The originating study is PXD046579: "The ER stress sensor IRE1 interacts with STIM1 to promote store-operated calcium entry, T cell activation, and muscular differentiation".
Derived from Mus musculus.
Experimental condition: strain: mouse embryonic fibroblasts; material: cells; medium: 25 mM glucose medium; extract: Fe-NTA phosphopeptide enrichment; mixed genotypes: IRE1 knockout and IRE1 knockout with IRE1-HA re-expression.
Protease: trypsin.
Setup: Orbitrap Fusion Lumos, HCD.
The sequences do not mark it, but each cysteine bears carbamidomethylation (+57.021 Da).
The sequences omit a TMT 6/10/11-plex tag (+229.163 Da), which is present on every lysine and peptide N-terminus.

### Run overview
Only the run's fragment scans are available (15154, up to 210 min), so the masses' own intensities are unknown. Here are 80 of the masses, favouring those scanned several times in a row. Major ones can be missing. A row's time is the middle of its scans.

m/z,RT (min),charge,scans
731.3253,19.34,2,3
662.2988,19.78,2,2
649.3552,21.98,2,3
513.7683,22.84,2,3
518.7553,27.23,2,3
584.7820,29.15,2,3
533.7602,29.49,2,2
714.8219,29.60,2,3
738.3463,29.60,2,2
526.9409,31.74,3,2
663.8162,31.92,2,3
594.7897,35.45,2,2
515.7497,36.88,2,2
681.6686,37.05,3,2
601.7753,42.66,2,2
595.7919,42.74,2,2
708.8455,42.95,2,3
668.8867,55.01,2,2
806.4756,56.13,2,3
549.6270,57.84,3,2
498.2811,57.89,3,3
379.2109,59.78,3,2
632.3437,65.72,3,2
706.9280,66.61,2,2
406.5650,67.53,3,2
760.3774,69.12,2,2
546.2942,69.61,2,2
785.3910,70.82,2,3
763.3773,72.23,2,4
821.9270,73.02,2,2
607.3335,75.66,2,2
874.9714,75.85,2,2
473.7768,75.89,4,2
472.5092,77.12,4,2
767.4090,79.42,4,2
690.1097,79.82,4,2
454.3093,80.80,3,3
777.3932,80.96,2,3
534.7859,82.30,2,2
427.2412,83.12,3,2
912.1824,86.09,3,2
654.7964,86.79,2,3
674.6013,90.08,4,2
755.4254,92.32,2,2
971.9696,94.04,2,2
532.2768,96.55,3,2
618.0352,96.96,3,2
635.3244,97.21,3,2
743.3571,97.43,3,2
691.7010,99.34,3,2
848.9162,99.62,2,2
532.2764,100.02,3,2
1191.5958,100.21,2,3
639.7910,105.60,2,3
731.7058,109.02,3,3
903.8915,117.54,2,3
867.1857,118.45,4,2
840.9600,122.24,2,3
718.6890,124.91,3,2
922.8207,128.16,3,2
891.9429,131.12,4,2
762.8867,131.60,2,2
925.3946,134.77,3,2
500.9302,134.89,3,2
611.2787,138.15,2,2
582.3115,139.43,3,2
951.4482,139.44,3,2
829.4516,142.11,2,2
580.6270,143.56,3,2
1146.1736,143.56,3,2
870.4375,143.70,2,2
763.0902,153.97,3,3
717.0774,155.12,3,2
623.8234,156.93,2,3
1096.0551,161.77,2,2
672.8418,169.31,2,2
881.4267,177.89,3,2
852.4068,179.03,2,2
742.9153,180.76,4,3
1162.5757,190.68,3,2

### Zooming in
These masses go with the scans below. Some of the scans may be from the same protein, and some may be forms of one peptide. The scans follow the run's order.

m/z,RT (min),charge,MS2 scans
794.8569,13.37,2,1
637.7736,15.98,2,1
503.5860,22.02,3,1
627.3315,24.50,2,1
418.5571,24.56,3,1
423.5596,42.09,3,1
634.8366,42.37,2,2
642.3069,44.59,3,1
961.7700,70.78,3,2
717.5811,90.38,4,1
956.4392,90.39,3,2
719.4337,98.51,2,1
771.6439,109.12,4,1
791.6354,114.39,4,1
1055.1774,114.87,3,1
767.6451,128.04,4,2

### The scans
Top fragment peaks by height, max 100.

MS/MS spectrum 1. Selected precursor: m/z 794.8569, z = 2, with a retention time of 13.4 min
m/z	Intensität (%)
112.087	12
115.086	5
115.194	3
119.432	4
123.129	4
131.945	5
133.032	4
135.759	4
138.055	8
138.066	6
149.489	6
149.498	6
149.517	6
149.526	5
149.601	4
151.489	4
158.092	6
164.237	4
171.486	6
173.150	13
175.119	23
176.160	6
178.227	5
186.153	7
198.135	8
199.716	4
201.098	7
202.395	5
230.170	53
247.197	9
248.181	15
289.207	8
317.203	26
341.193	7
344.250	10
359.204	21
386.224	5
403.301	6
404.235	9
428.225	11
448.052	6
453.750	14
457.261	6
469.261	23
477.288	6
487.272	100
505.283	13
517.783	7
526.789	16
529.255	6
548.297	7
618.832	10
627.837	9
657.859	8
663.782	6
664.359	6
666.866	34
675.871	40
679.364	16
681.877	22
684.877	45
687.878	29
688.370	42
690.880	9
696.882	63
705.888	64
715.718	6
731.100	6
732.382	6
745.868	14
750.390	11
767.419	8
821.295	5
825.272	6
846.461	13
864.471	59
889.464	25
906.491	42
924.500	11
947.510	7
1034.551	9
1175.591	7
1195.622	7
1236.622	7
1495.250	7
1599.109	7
Labelled peaks: {"112.087": "immonium R-NH3", "158.092": "y1-NH3", "175.119": "y1", "230.170": "tag ion", "289.207": "a1", "317.203": "b1", "341.193": "y3-H3PO4", "386.224": "b2-H2O", "404.235": "b2", "428.225": "y4-H3PO4", "453.750": "y8-H3PO4²⁺", "487.272": "b3-H3PO4", "526.789": "b8-H3PO4²⁺", "745.868": "precursor-H3PO4²⁺", "906.491": "y8-H3PO4"}
Assignment: SST[Phospho]PPRQSPS[Phospho]R (75%) / SST[Phospho]PPRQS[Phospho]PSR (20%)
Too few site-determining ions to place the modification firmly.
From: Serine/arginine repetitive matrix protein 2 (Srrm2, Q8BTI8)

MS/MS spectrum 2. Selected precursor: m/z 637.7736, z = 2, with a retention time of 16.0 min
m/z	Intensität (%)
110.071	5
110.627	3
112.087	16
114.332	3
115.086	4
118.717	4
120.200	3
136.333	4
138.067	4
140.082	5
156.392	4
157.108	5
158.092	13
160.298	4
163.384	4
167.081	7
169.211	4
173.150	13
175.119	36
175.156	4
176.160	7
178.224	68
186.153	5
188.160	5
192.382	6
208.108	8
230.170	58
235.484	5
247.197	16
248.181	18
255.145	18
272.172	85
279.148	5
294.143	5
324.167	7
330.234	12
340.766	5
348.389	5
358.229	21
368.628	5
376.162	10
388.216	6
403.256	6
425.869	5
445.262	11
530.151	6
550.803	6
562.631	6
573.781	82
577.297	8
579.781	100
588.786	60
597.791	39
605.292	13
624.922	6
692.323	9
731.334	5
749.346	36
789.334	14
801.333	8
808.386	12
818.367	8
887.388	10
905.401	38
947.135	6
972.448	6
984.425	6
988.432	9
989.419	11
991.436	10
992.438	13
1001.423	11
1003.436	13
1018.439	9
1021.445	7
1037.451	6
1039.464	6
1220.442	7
Labelled peaks: {"112.087": "immonium R-NH3", "157.108": "y1-H2O", "158.092": "y1-NH3", "175.119": "y1", "230.170": "tag ion", "255.145": "y2-NH3", "272.172": "y2", "330.234": "a1", "358.229": "b1", "445.262": "b2", "577.297": "a3", "588.786": "precursor-H3PO4²⁺", "605.292": "b3", "692.323": "b4", "731.334": "b5-H2O", "749.346": "b5", "818.367": "b6-H2O", "905.401": "b7-H3PO4"}
Assignment: QSCSGSS[Phospho]PR (95%)
From: Serine/arginine repetitive matrix protein 2 (Srrm2, Q8BTI8)

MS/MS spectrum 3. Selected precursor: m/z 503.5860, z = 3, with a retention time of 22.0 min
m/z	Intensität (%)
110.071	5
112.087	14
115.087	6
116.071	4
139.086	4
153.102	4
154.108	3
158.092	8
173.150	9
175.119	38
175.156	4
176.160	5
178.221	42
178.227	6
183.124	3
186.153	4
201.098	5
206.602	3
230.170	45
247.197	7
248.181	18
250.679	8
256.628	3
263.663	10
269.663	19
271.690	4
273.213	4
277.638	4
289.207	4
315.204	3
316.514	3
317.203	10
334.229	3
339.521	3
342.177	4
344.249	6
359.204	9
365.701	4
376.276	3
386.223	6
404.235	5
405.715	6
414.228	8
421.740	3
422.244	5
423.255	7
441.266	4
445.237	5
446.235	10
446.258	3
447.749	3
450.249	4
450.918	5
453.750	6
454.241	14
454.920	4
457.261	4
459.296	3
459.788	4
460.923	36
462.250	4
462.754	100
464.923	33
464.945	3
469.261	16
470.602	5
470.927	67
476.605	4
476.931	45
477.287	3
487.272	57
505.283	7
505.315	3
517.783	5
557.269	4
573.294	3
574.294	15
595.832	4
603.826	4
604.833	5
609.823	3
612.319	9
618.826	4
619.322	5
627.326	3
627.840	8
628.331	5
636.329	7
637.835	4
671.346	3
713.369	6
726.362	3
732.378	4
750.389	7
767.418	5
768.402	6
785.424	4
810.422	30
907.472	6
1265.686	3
Labelled peaks: {"112.087": "immonium R-NH3", "158.092": "y1-NH3", "175.119": "y1", "230.170": "tag ion", "289.207": "a1", "317.203": "b1", "342.177": "y3-NH3", "359.204": "y3", "365.701": "y6²⁺", "386.223": "b2-H2O", "404.235": "b2", "405.715": "y7-NH3²⁺", "414.228": "y7²⁺", "446.235": "y4", "453.750": "y8-H2O²⁺", "454.241": "y8-NH3²⁺", "462.754": "y8²⁺", "470.927": "precursor-H3PO4³⁺", "487.272": "b3-H3PO4", "557.269": "y5-NH3", "574.294": "y5", "618.826": "b10-H3PO4²⁺", "713.369": "y6-NH3", "810.422": "y7-NH3", "907.472": "y8-NH3"}
Assignment: SST[Phospho]PPRQSPSR (95%)
From: Serine/arginine repetitive matrix protein 2 (Srrm2, Q8BTI8)

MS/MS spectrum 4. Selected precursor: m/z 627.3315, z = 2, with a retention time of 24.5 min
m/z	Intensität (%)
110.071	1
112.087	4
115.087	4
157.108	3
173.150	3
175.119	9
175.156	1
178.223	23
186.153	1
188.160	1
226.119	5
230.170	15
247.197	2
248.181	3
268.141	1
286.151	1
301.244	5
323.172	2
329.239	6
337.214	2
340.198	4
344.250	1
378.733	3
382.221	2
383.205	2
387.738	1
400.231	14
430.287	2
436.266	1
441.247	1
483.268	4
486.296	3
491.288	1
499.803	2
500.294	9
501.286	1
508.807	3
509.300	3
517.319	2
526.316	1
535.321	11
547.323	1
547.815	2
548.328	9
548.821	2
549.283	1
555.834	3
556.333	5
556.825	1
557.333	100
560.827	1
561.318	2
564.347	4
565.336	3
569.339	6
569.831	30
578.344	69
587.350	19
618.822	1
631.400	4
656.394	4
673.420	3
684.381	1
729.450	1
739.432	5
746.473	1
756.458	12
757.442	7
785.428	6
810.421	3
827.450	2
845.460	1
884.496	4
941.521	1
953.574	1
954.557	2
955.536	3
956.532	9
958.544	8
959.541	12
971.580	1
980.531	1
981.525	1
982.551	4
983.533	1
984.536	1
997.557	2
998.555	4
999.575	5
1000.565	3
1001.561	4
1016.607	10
Labelled peaks: {"112.087": "immonium R-NH3", "157.108": "y1-H2O", "175.119": "y1", "230.170": "tag ion", "286.151": "y2-NH3", "301.244": "a1", "329.239": "b1", "337.214": "b4²⁺", "378.733": "b5-H3PO4²⁺", "382.221": "y3-H2O", "383.205": "y3-NH3", "400.231": "y3", "430.287": "b2", "483.268": "y4-H3PO4", "491.288": "b7-H3PO4²⁺", "517.319": "b3", "578.344": "precursor-H3PO4²⁺", "618.822": "precursor-NH3²⁺", "656.394": "b4-NH3", "673.420": "b4", "756.458": "b5-H3PO4", "827.450": "y7-H3PO4"}
Assignment: VTSRT[Phospho]PQR (99%)
From: Serine/arginine repetitive matrix protein 2 (Srrm2, Q8BTI8)

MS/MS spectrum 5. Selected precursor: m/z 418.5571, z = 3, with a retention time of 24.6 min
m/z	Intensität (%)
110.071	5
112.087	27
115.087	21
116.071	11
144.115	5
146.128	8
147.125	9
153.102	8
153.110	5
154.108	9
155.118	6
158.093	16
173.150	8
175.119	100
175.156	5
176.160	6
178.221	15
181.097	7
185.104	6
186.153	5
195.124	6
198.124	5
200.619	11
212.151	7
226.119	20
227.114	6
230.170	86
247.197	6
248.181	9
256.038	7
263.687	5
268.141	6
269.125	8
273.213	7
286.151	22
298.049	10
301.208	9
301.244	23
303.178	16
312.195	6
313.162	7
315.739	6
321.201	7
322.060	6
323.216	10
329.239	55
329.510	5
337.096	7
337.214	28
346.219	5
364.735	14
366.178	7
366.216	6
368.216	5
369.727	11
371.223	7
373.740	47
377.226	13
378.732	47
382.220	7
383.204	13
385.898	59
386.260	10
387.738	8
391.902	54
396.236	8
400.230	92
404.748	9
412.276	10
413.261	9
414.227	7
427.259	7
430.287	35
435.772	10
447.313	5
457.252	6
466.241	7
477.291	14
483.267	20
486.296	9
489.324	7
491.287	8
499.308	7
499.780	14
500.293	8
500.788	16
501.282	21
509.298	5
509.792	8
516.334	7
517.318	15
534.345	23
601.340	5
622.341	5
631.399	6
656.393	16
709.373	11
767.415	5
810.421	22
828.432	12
Same neutral mass as scan 4, in a different charge state and at about the same time. Recurring here: scan 4's b1, b2, b3, b4²⁺, y1 and y3.
Labelled peaks: {"112.087": "immonium R-NH3", "158.093": "y1-NH3", "175.119": "y1", "198.124": "PQ-CO internal", "200.619": "y3²⁺", "226.119": "PQ internal", "230.170": "tag ion", "286.151": "y2-NH3", "301.244": "a1", "303.178": "y2", "329.239": "b1", "337.214": "b4²⁺", "378.732": "b5-H3PO4²⁺", "382.220": "y3-H2O", "383.204": "y3-NH3", "385.898": "precursor-H3PO4³⁺", "400.230": "y3", "412.276": "b2-H2O", "414.227": "y7-H3PO4²⁺", "427.259": "b6-H3PO4²⁺", "430.287": "b2", "483.267": "y4-H3PO4", "489.324": "a3", "491.287": "b7-H3PO4²⁺", "499.308": "b3-H2O", "517.318": "b3", "656.393": "b4-NH3"}
Assignment: VTSRT[Phospho]PQR (99%)
From: Serine/arginine repetitive matrix protein 2 (Srrm2, Q8BTI8)

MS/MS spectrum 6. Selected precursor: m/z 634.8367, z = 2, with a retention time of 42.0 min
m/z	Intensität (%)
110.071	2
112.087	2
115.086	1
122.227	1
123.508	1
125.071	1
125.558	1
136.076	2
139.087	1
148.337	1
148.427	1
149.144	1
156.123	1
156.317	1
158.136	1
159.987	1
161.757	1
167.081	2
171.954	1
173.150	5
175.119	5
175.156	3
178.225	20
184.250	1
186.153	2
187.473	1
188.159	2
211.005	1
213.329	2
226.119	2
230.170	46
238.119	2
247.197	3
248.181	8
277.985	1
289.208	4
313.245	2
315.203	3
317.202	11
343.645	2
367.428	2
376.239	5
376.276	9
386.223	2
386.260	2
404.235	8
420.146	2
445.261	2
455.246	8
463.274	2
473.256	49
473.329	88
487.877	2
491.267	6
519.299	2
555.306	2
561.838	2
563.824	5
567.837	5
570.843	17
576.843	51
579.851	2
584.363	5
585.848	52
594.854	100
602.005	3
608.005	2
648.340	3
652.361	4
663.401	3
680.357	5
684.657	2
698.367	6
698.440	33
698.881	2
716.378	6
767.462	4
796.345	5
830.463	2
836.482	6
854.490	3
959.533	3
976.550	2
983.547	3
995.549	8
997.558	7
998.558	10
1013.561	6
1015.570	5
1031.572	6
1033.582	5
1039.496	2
Labelled peaks: {"230.170": "tag ion", "289.208": "a1", "317.202": "b1", "376.239": "a2", "376.276": "y1", "386.223": "b2-H2O", "404.235": "b2", "473.256": "b3-H3PO4", "473.329": "y2", "584.363": "y3-NH3", "585.848": "precursor-H3PO4²⁺", "698.367": "b5-H3PO4", "698.440": "y4", "767.462": "y5-H3PO4", "796.345": "b5", "854.490": "y6-H3PO4"}
Assignment: SSS[Phospho]PQPK (99%)
From: Serine/arginine repetitive matrix protein 2 (Srrm2, Q8BTI8) (or a close relative)

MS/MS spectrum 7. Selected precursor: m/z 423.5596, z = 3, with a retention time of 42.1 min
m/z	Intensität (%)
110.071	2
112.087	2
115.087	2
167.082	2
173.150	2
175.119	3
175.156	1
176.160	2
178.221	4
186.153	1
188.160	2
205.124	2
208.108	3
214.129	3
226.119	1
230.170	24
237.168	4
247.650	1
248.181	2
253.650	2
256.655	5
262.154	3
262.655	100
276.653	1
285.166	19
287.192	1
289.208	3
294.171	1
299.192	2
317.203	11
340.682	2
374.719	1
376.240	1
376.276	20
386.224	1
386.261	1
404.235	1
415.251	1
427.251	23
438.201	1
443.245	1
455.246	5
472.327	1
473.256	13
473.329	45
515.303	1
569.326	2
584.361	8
The same neutral mass as scan 6, in a different charge state and at about the same time. Shared peaks include scan 6's b1, b2, y1 and y2.
Labelled peaks: {"230.170": "tag ion", "237.168": "y2²⁺", "289.208": "a1", "317.203": "b1", "376.240": "a2", "376.276": "y1", "386.224": "b2-H2O", "404.235": "b2", "473.256": "b3-H3PO4", "473.329": "y2", "584.361": "y3-NH3"}
Assignment: SSS[Phospho]PQPK (98%)
From: Serine/arginine repetitive matrix protein 2 (Srrm2, Q8BTI8) (or a close relative)

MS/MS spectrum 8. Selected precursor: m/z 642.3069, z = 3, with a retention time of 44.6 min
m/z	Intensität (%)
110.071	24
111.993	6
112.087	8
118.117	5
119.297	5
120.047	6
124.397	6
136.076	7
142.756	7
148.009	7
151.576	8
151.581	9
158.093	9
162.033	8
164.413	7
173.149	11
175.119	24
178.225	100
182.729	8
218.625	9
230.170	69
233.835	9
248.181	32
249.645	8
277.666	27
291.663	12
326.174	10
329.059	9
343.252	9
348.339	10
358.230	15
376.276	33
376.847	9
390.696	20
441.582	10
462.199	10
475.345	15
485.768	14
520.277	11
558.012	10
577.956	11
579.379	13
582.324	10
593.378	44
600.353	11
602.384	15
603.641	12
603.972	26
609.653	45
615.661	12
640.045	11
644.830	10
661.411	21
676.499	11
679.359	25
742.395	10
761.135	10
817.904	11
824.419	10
Labelled peaks: {"110.071": "immonium H", "230.170": "tag ion", "291.663": "b3²⁺", "326.174": "b4-H3PO4²⁺", "358.230": "b1", "376.276": "y1", "390.696": "b5-H3PO4²⁺", "475.345": "y2", "582.324": "b3", "609.653": "precursor-H3PO4³⁺", "661.411": "y4"}
Assignment: QSHS[Phospho]ESSPDGEVK (95%)
From: Serine/arginine repetitive matrix protein 2 (Srrm2, Q8BTI8)

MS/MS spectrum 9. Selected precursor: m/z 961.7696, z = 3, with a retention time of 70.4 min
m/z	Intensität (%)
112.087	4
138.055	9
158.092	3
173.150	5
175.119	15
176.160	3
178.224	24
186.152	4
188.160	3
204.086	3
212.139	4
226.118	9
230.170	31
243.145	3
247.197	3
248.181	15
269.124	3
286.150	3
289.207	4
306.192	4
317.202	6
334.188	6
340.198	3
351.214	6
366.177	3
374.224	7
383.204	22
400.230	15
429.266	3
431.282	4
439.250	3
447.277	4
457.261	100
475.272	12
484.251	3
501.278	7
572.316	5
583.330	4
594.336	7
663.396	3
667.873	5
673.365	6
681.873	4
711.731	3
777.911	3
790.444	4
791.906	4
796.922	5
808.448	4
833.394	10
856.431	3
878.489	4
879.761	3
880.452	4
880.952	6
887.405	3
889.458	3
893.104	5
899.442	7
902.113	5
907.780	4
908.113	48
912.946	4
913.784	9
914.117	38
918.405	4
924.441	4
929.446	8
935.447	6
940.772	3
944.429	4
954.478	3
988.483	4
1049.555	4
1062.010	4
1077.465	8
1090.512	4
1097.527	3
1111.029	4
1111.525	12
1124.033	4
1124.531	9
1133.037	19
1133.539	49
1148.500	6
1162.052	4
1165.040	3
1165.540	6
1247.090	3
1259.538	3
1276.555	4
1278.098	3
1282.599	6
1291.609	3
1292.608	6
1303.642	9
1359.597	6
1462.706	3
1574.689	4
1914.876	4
Labelled peaks: {"112.087": "immonium R-NH3", "158.092": "y1-NH3", "175.119": "y1", "230.170": "tag ion", "286.150": "y2-NH3", "289.207": "a1", "317.202": "b1", "351.214": "PPR internal", "374.224": "b2", "383.204": "y3-NH3", "400.230": "y3", "447.277": "a3", "457.261": "b3-H2O", "475.272": "b3", "484.251": "y4-NH3", "501.278": "y4", "583.330": "b10²⁺", "594.336": "PRPGSV internal", "673.365": "y6", "681.873": "b12-H3PO4²⁺", "808.448": "b6-NH3", "833.394": "y7", "944.429": "y8-H2O", "1049.555": "b9-NH3", "1077.465": "y9", "1148.500": "y10", "1259.538": "y11-NH3", "1276.555": "y11", "1359.597": "y12-CH4SO"}
Assignment: SGTPPRPGSVT[Phospho]NM[Oxidation]QADECTATPQR (95%) / SGTPPRPGS[Phospho]VTNM[Oxidation]QADECTATPQR (5%)
Too few site-determining ions to place the modification firmly.
From: Serine/arginine repetitive matrix protein 2 (Srrm2, Q8BTI8)

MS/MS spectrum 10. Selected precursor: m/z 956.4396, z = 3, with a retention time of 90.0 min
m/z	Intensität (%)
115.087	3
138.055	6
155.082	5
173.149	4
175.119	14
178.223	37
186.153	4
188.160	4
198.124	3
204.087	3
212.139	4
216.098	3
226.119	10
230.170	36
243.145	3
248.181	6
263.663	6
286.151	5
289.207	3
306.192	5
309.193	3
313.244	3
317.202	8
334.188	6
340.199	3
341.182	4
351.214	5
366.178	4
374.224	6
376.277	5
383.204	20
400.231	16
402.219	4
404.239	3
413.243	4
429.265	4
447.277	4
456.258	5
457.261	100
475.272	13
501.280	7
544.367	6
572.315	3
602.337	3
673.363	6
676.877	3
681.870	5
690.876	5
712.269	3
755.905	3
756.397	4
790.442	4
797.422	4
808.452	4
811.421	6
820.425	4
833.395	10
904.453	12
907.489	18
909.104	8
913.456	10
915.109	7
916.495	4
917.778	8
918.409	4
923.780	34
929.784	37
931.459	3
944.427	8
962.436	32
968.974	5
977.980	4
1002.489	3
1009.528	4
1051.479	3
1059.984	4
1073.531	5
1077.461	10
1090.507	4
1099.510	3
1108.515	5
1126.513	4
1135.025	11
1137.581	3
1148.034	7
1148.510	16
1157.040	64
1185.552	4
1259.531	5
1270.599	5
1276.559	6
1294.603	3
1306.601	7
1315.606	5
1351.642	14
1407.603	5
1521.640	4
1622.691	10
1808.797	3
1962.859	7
Compared with scan 9, this peptide measures about 15.99 Da lighter. Recurring here: that scan's y1, y3, y4, y6, y7, y9, y10 and y11.
Labelled peaks: {"155.082": "PG internal", "175.119": "y1", "198.124": "PQ-CO internal", "216.098": "TN internal", "226.119": "PQ internal", "230.170": "tag ion", "286.151": "y2-NH3", "289.207": "a1", "317.202": "b1", "341.182": "PGSV internal", "351.214": "PPR internal", "374.224": "b2", "383.204": "y3-NH3", "400.231": "y3", "404.239": "b6-H3PO4²⁺", "457.261": "b3-H3PO4", "501.280": "y4", "572.315": "y5", "673.363": "y6", "681.870": "b12-H3PO4²⁺", "811.421": "b14-H3PO4²⁺", "833.395": "y7", "904.453": "b16-H3PO4²⁺", "923.780": "precursor-H3PO4³⁺", "944.427": "y8-H2O", "962.436": "y8", "968.974": "b17-H3PO4²⁺", "1002.489": "b7", "1051.479": "y19-NH3²⁺", "1059.984": "y19²⁺", "1077.461": "y9", "1099.510": "b19-H3PO4²⁺", "1108.515": "y20²⁺", "1135.025": "b20-H3PO4²⁺", "1148.034": "y21-H2O²⁺", "1148.510": "y10", "1157.040": "y21²⁺", "1185.552": "b21-H3PO4²⁺", "1259.531": "y11-NH3", "1276.559": "y11", "1407.603": "y12", "1521.640": "y13", "1622.691": "y14", "1808.797": "y16", "1962.859": "y18"}
Assignment: SGT[Phospho]PPRPGSVTNMQADECTATPQR (80%) / SGTPPRPGS[Phospho]VTNMQADECTATPQR (15%)
Too few site-determining ions to place the modification firmly.
From: Serine/arginine repetitive matrix protein 2 (Srrm2, Q8BTI8)

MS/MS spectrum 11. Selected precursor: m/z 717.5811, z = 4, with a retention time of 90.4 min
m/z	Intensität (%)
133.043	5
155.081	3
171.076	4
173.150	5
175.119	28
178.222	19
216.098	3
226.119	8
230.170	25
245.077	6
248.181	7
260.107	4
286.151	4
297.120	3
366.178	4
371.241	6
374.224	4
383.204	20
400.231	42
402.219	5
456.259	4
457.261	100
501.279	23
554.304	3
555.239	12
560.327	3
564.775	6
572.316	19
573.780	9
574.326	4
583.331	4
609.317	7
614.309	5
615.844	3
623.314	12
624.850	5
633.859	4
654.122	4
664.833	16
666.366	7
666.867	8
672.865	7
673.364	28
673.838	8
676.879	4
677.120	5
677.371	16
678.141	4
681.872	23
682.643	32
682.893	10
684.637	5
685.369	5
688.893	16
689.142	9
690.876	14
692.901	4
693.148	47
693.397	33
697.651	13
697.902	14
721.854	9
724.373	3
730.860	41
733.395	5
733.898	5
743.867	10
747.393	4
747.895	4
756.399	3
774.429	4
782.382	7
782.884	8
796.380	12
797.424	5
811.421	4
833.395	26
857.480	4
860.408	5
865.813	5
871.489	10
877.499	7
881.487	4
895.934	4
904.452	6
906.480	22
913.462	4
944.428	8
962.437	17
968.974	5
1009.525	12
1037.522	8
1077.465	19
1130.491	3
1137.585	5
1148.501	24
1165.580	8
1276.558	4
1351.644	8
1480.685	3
Compared with scan 9, this peptide measures about 15.99 Da lighter. Recurring here: that scan's y1, y3, y4, y6, y7, y9, y10 and y11.
Labelled peaks: {"133.043": "immonium C(cam)", "155.081": "PG internal", "175.119": "y1", "216.098": "TN internal", "226.119": "PQ internal", "230.170": "tag ion", "245.077": "DE internal", "260.107": "MQ internal", "286.151": "y2-NH3", "374.224": "b2", "383.204": "y3-NH3", "400.231": "y3", "457.261": "b3-H3PO4", "501.279": "y4", "555.239": "b3", "564.775": "b9-H2O²⁺", "572.316": "y5", "573.780": "b9²⁺", "574.326": "b10-H3PO4²⁺", "614.309": "b10-H2O²⁺", "623.314": "b10²⁺", "624.850": "b11-H3PO4²⁺", "664.833": "b11-H2O²⁺", "673.364": "y6", "673.838": "b11²⁺", "681.872": "b12-H3PO4²⁺", "721.854": "b12-H2O²⁺", "730.860": "b12²⁺", "747.393": "b13-H3PO4²⁺", "747.895": "b13-H3PO4²⁺ iso1", "796.380": "b13²⁺", "811.421": "b14-H3PO4²⁺", "833.395": "y7", "860.408": "b14²⁺", "895.934": "b15²⁺", "904.452": "b16-H3PO4²⁺", "944.428": "y8-H2O", "962.437": "y8", "968.974": "b17-H3PO4²⁺", "1077.465": "y9", "1130.491": "y10-H2O", "1148.501": "y10", "1276.558": "y11"}
Assignment: SGT[Phospho]PPRPGSVTNMQADECTATPQR (95%) / S[Phospho]GTPPRPGSVTNMQADECTATPQR (5%)
Too few site-determining ions to place the modification firmly.
From: Serine/arginine repetitive matrix protein 2 (Srrm2, Q8BTI8)

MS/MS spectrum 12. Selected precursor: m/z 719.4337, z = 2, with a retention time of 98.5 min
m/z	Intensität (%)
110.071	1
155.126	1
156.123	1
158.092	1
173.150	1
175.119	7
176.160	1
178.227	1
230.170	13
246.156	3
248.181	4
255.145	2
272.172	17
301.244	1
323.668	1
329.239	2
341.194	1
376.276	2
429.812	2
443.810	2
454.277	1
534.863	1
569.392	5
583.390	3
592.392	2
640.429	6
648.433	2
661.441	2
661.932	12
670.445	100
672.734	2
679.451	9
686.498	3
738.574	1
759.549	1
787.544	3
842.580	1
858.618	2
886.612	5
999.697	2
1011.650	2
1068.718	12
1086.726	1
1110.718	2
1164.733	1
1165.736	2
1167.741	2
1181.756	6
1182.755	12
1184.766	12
Labelled peaks: {"158.092": "y1-NH3", "175.119": "y1", "230.170": "tag ion", "255.145": "y2-NH3", "272.172": "y2", "301.244": "a1", "329.239": "b1", "341.194": "y3-H3PO4", "443.810": "b4²⁺", "454.277": "y4-H3PO4", "534.863": "b6-H3PO4²⁺", "583.390": "b7-H3PO4²⁺", "670.445": "precursor-H3PO4²⁺", "686.498": "b2", "759.549": "a3", "787.544": "b3", "858.618": "a4", "886.612": "b4", "999.697": "b5", "1011.650": "y7-H3PO4", "1068.718": "b6-H3PO4"}
Assignment: VKTVIS[Phospho]PR (99%)
From: Serine/arginine repetitive matrix protein 2 (Srrm2, Q8BTI8)

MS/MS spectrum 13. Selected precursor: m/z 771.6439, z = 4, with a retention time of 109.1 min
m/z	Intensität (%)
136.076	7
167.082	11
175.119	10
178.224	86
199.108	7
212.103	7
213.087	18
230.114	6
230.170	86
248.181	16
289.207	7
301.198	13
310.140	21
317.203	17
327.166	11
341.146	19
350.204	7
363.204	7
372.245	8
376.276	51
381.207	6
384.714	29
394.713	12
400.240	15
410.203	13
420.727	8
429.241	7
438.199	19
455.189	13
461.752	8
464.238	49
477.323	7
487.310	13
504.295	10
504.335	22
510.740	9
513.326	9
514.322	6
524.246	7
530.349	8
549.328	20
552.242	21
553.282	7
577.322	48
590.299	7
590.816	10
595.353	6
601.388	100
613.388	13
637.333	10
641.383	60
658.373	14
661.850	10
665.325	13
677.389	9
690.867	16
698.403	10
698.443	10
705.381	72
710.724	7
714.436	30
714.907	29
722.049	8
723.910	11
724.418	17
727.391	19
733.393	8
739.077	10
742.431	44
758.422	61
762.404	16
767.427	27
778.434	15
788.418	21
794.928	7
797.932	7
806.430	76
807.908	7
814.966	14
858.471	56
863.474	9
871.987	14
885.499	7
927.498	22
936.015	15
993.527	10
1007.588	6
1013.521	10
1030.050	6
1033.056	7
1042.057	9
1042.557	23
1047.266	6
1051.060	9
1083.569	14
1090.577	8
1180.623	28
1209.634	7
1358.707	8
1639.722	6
Labelled peaks: {"199.108": "TP internal", "212.103": "QT-H2O internal", "213.087": "PD internal", "230.114": "QT internal", "230.170": "tag ion", "289.207": "a1", "301.198": "y3²⁺", "310.140": "PPD internal", "317.203": "b1", "327.166": "QTP internal", "341.146": "PDQ internal", "376.276": "y1", "400.240": "b2-CH4SO", "438.199": "PPDQ internal", "455.189": "PDQN internal", "464.238": "b2", "487.310": "y2-NH3", "504.335": "y2", "513.326": "b3-CH4SO", "549.328": "a3", "552.242": "PPDQN internal", "577.322": "b3", "601.388": "y3", "641.383": "b4-CH4SO", "665.325": "PPDQNL internal", "677.389": "a4", "705.381": "b4", "714.907": "y9-H3PO4²⁺", "742.431": "b5-CH4SO", "758.422": "y10-H3PO4²⁺", "778.434": "a5", "788.418": "b5-H2O", "806.430": "b5", "814.966": "y11-H3PO4²⁺", "858.471": "y5", "871.987": "y12-H3PO4²⁺", "927.498": "y6-H3PO4", "936.015": "y13-H3PO4²⁺", "993.527": "y14-H3PO4²⁺", "1030.050": "b15²⁺", "1042.057": "y15-H3PO4²⁺", "1090.577": "y16-H3PO4²⁺"}
Assignment: SM[Oxidation]LQTPPDQNLSGSKS[Phospho]PCPQK (98%)
From: Serine/arginine repetitive matrix protein 2 (Srrm2, Q8BTI8)

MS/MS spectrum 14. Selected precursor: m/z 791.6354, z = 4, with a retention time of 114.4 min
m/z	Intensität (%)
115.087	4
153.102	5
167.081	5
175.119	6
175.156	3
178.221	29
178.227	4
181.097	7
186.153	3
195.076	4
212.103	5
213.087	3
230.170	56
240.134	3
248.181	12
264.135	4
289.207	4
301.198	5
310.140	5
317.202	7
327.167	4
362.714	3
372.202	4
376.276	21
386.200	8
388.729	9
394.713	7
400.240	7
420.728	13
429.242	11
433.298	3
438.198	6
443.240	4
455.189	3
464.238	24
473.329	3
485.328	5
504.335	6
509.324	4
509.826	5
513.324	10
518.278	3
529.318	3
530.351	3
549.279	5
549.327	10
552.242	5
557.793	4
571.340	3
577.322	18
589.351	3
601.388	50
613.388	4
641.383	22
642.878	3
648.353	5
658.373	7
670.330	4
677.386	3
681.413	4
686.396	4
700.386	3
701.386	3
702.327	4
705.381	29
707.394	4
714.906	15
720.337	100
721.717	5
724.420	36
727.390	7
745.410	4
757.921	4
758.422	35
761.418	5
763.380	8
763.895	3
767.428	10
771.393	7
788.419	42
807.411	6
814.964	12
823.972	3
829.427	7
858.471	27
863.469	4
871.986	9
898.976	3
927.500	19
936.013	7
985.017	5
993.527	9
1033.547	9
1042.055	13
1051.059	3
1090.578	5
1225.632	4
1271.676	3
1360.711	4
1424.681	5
Relative to scan 13, the neutral mass is about 79.97 Da heavier. Recurring here: that scan's b2, b3, b4, y1, y2, y3, y3²⁺ and y5.
Labelled peaks: {"213.087": "PD internal", "230.170": "tag ion", "289.207": "a1", "301.198": "y3²⁺", "310.140": "PPD internal", "317.202": "b1", "376.276": "y1", "400.240": "b2-CH4SO", "438.198": "PPDQ internal", "455.189": "PDQN internal", "464.238": "b2", "504.335": "y2", "513.324": "b3-CH4SO", "549.327": "a3", "552.242": "PPDQN internal", "577.322": "b3", "589.351": "SGSK internal", "601.388": "y3", "641.383": "b4-CH4SO", "642.878": "y7-H3PO4²⁺", "677.386": "a4", "686.396": "y8-H3PO4²⁺", "705.381": "b4", "714.906": "y9-H3PO4²⁺", "758.422": "y10-H3PO4²⁺", "761.418": "y4", "763.895": "y9²⁺", "788.419": "b5-H3PO4", "807.411": "y10²⁺", "814.964": "y11-H3PO4²⁺", "858.471": "y5", "871.986": "y12-H3PO4²⁺", "927.500": "y6-H3PO4", "936.013": "y13-H3PO4²⁺", "993.527": "y14-H3PO4²⁺", "1042.055": "y15-H3PO4²⁺", "1090.578": "y16-H3PO4²⁺"}
Assignment: SM[Oxidation]LQT[Phospho]PPDQNLSGSKS[Phospho]PCPQK (98%)
From: Serine/arginine repetitive matrix protein 2 (Srrm2, Q8BTI8)

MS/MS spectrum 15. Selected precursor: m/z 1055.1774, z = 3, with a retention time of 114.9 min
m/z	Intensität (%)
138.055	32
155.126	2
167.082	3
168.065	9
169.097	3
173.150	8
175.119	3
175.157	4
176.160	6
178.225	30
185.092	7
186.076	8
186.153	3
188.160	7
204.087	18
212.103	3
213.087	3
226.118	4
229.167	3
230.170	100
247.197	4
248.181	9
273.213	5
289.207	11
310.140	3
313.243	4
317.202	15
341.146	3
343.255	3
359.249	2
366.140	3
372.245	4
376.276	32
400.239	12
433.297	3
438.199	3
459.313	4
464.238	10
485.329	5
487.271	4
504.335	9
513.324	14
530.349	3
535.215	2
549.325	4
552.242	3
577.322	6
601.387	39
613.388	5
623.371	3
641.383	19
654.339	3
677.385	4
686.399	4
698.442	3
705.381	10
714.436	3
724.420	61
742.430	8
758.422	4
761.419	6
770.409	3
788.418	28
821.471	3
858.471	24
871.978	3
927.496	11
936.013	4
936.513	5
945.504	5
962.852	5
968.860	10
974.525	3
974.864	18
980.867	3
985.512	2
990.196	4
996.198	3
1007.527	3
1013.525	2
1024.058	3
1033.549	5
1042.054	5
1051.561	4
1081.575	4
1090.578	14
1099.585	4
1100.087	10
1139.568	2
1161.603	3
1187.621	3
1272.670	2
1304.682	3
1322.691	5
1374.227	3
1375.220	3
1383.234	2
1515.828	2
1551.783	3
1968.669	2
Same neutral mass as scan 14, in a different charge state and at about the same time. A modification may sit on another residue here, which would move the fragments between the two sites. Recurring here: that scan's b2, b3, b4, y1, y2, y3, y4 and y5.
Labelled peaks: {"230.170": "tag ion", "289.207": "a1", "310.140": "PPD internal", "317.202": "b1", "341.146": "PDQ internal", "359.249": "y1-NH3", "376.276": "y1", "400.239": "b2-CH4SO", "438.199": "PPDQ internal", "464.238": "b2", "504.335": "y2", "513.324": "b3-CH4SO", "549.325": "a3", "552.242": "PPDQN internal", "577.322": "b3", "601.387": "y3", "641.383": "b4-CH4SO", "677.385": "a4", "686.399": "y8-H3PO4²⁺", "705.381": "b4", "758.422": "y10-H3PO4²⁺", "761.419": "y4", "788.418": "b5-H3PO4", "858.471": "y5", "871.978": "y12-H3PO4²⁺", "927.496": "y6-H2O", "936.013": "y13-H3PO4²⁺", "936.513": "y13-H3PO4²⁺ iso1", "945.504": "y6", "1042.054": "y15-H3PO4²⁺", "1090.578": "y16-H3PO4²⁺", "1139.568": "y16²⁺", "1515.828": "y10-H3PO4"}
Assignment: SM[Oxidation]LQT[Phospho]PPDQNLSGS[Phospho]KSPCPQK (55%) / SM[Oxidation]LQT[Phospho]PPDQNLSGSKS[Phospho]PCPQK (30%) / SM[Oxidation]LQT[Phospho]PPDQNLS[Phospho]GSKSPCPQK (15%)
Too few site-determining ions to place the modification firmly.
From: Serine/arginine repetitive matrix protein 2 (Srrm2, Q8BTI8)

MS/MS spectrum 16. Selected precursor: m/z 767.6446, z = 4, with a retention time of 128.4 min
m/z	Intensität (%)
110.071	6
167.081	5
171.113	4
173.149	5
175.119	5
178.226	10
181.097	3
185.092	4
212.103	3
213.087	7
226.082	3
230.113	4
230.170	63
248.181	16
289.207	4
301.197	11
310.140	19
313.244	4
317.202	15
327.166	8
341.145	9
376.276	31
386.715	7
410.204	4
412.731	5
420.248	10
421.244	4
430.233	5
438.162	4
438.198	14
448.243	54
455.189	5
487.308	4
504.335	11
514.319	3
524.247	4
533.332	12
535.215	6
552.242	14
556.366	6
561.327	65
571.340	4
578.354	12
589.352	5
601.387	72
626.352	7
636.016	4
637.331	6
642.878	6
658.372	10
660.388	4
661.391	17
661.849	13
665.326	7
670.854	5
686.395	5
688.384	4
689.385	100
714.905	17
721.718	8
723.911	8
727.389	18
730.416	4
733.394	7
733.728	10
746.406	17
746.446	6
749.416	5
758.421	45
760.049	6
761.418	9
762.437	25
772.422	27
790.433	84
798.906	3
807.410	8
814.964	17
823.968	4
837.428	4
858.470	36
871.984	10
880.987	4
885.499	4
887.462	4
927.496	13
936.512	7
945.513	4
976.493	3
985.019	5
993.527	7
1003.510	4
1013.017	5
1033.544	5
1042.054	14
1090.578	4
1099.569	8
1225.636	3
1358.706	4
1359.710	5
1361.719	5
Against scan 13, the neutral mass is about 16.00 Da lighter. Recurring here: scan 13's b1, y1, y2, y3, y3²⁺ and y5. Moved by the same mass: that scan's b2 to 448.243, b3 to 561.327, b4 to 689.385, b5 to 790.433.
Labelled peaks: {"185.092": "PD-CO internal", "212.103": "QT-H2O internal", "213.087": "PD internal", "230.113": "QT internal", "230.170": "tag ion", "289.207": "a1", "301.197": "y3²⁺", "310.140": "PPD internal", "317.202": "b1", "327.166": "QTP internal", "341.145": "PDQ internal", "376.276": "y1", "420.248": "a2", "430.233": "b2-H2O", "438.198": "PPDQ internal", "448.243": "b2", "455.189": "PDQN internal", "487.308": "y2-NH3", "504.335": "y2", "533.332": "a3", "552.242": "PPDQN internal", "561.327": "b3", "589.352": "SGSK internal", "601.387": "y3", "642.878": "y7-H3PO4²⁺", "661.391": "a4", "665.326": "PPDQNL internal", "686.395": "y8-H3PO4²⁺", "689.385": "b4", "714.905": "y9-H3PO4²⁺", "758.421": "y10-H3PO4²⁺", "760.049": "y16³⁺", "761.418": "y4", "762.437": "a5", "772.422": "b5-H2O", "790.433": "b5", "807.410": "y10²⁺", "814.964": "y11-H3PO4²⁺", "858.470": "y5", "871.984": "y12-H3PO4²⁺", "927.496": "y6-H3PO4", "976.493": "y13-NH3²⁺", "993.527": "y14-H3PO4²⁺", "1042.054": "y15-H3PO4²⁺", "1090.578": "y16-H3PO4²⁺", "1099.569": "b8"}
Assignment: SMLQTPPDQNLSGSKS[Phospho]PCPQK (98%)
From: Serine/arginine repetitive matrix protein 2 (Srrm2, Q8BTI8)

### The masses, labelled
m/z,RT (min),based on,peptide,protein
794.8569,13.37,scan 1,SST[Phospho]PPRQSPS[Phospho]R (site uncertain),Srrm2
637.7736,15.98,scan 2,QSCSGSS[Phospho]PR,Srrm2
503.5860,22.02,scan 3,SST[Phospho]PPRQSPSR,Srrm2
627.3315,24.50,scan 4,VTSRT[Phospho]PQR,Srrm2
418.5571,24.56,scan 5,VTSRT[Phospho]PQR,Srrm2
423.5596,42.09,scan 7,SSS[Phospho]PQPK,Srrm2 (or a close relative)
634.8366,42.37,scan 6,SSS[Phospho]PQPK,Srrm2 (or a close relative)
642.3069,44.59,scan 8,QSHS[Phospho]ESSPDGEVK,Srrm2
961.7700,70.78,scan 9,SGTPPRPGSVT[Phospho]NM[Oxidation]QADECTATPQR (site uncertain),Srrm2
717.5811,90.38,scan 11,SGT[Phospho]PPRPGSVTNMQADECTATPQR (site uncertain),Srrm2
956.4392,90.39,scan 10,SGT[Phospho]PPRPGSVTNMQADECTATPQR (site uncertain),Srrm2
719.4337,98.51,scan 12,VKTVIS[Phospho]PR,Srrm2
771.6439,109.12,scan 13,SM[Oxidation]LQTPPDQNLSGSKS[Phospho]PCPQK,Srrm2
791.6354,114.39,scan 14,SM[Oxidation]LQT[Phospho]PPDQNLSGSKS[Phospho]PCPQK,Srrm2
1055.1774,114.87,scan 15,SM[Oxidation]LQT[Phospho]PPDQNLSGS[Phospho]KSPCPQK (site uncertain),Srrm2
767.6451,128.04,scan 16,SMLQTPPDQNLSGSKS[Phospho]PCPQK,Srrm2

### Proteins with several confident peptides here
- Scans 1, 2, 3, 4, 5, 6, 7, 8, 9, 10, 11, 12, 13, 14, 15 and 16: 8 peptides of Serine/arginine repetitive matrix protein 2 (Srrm2, Q8BTI8). These scans cover residues 821-857, 864-872, 875-900, 915-922 and 969-989 of its 2703 residues. 1 of the peptides could also come from a close relative.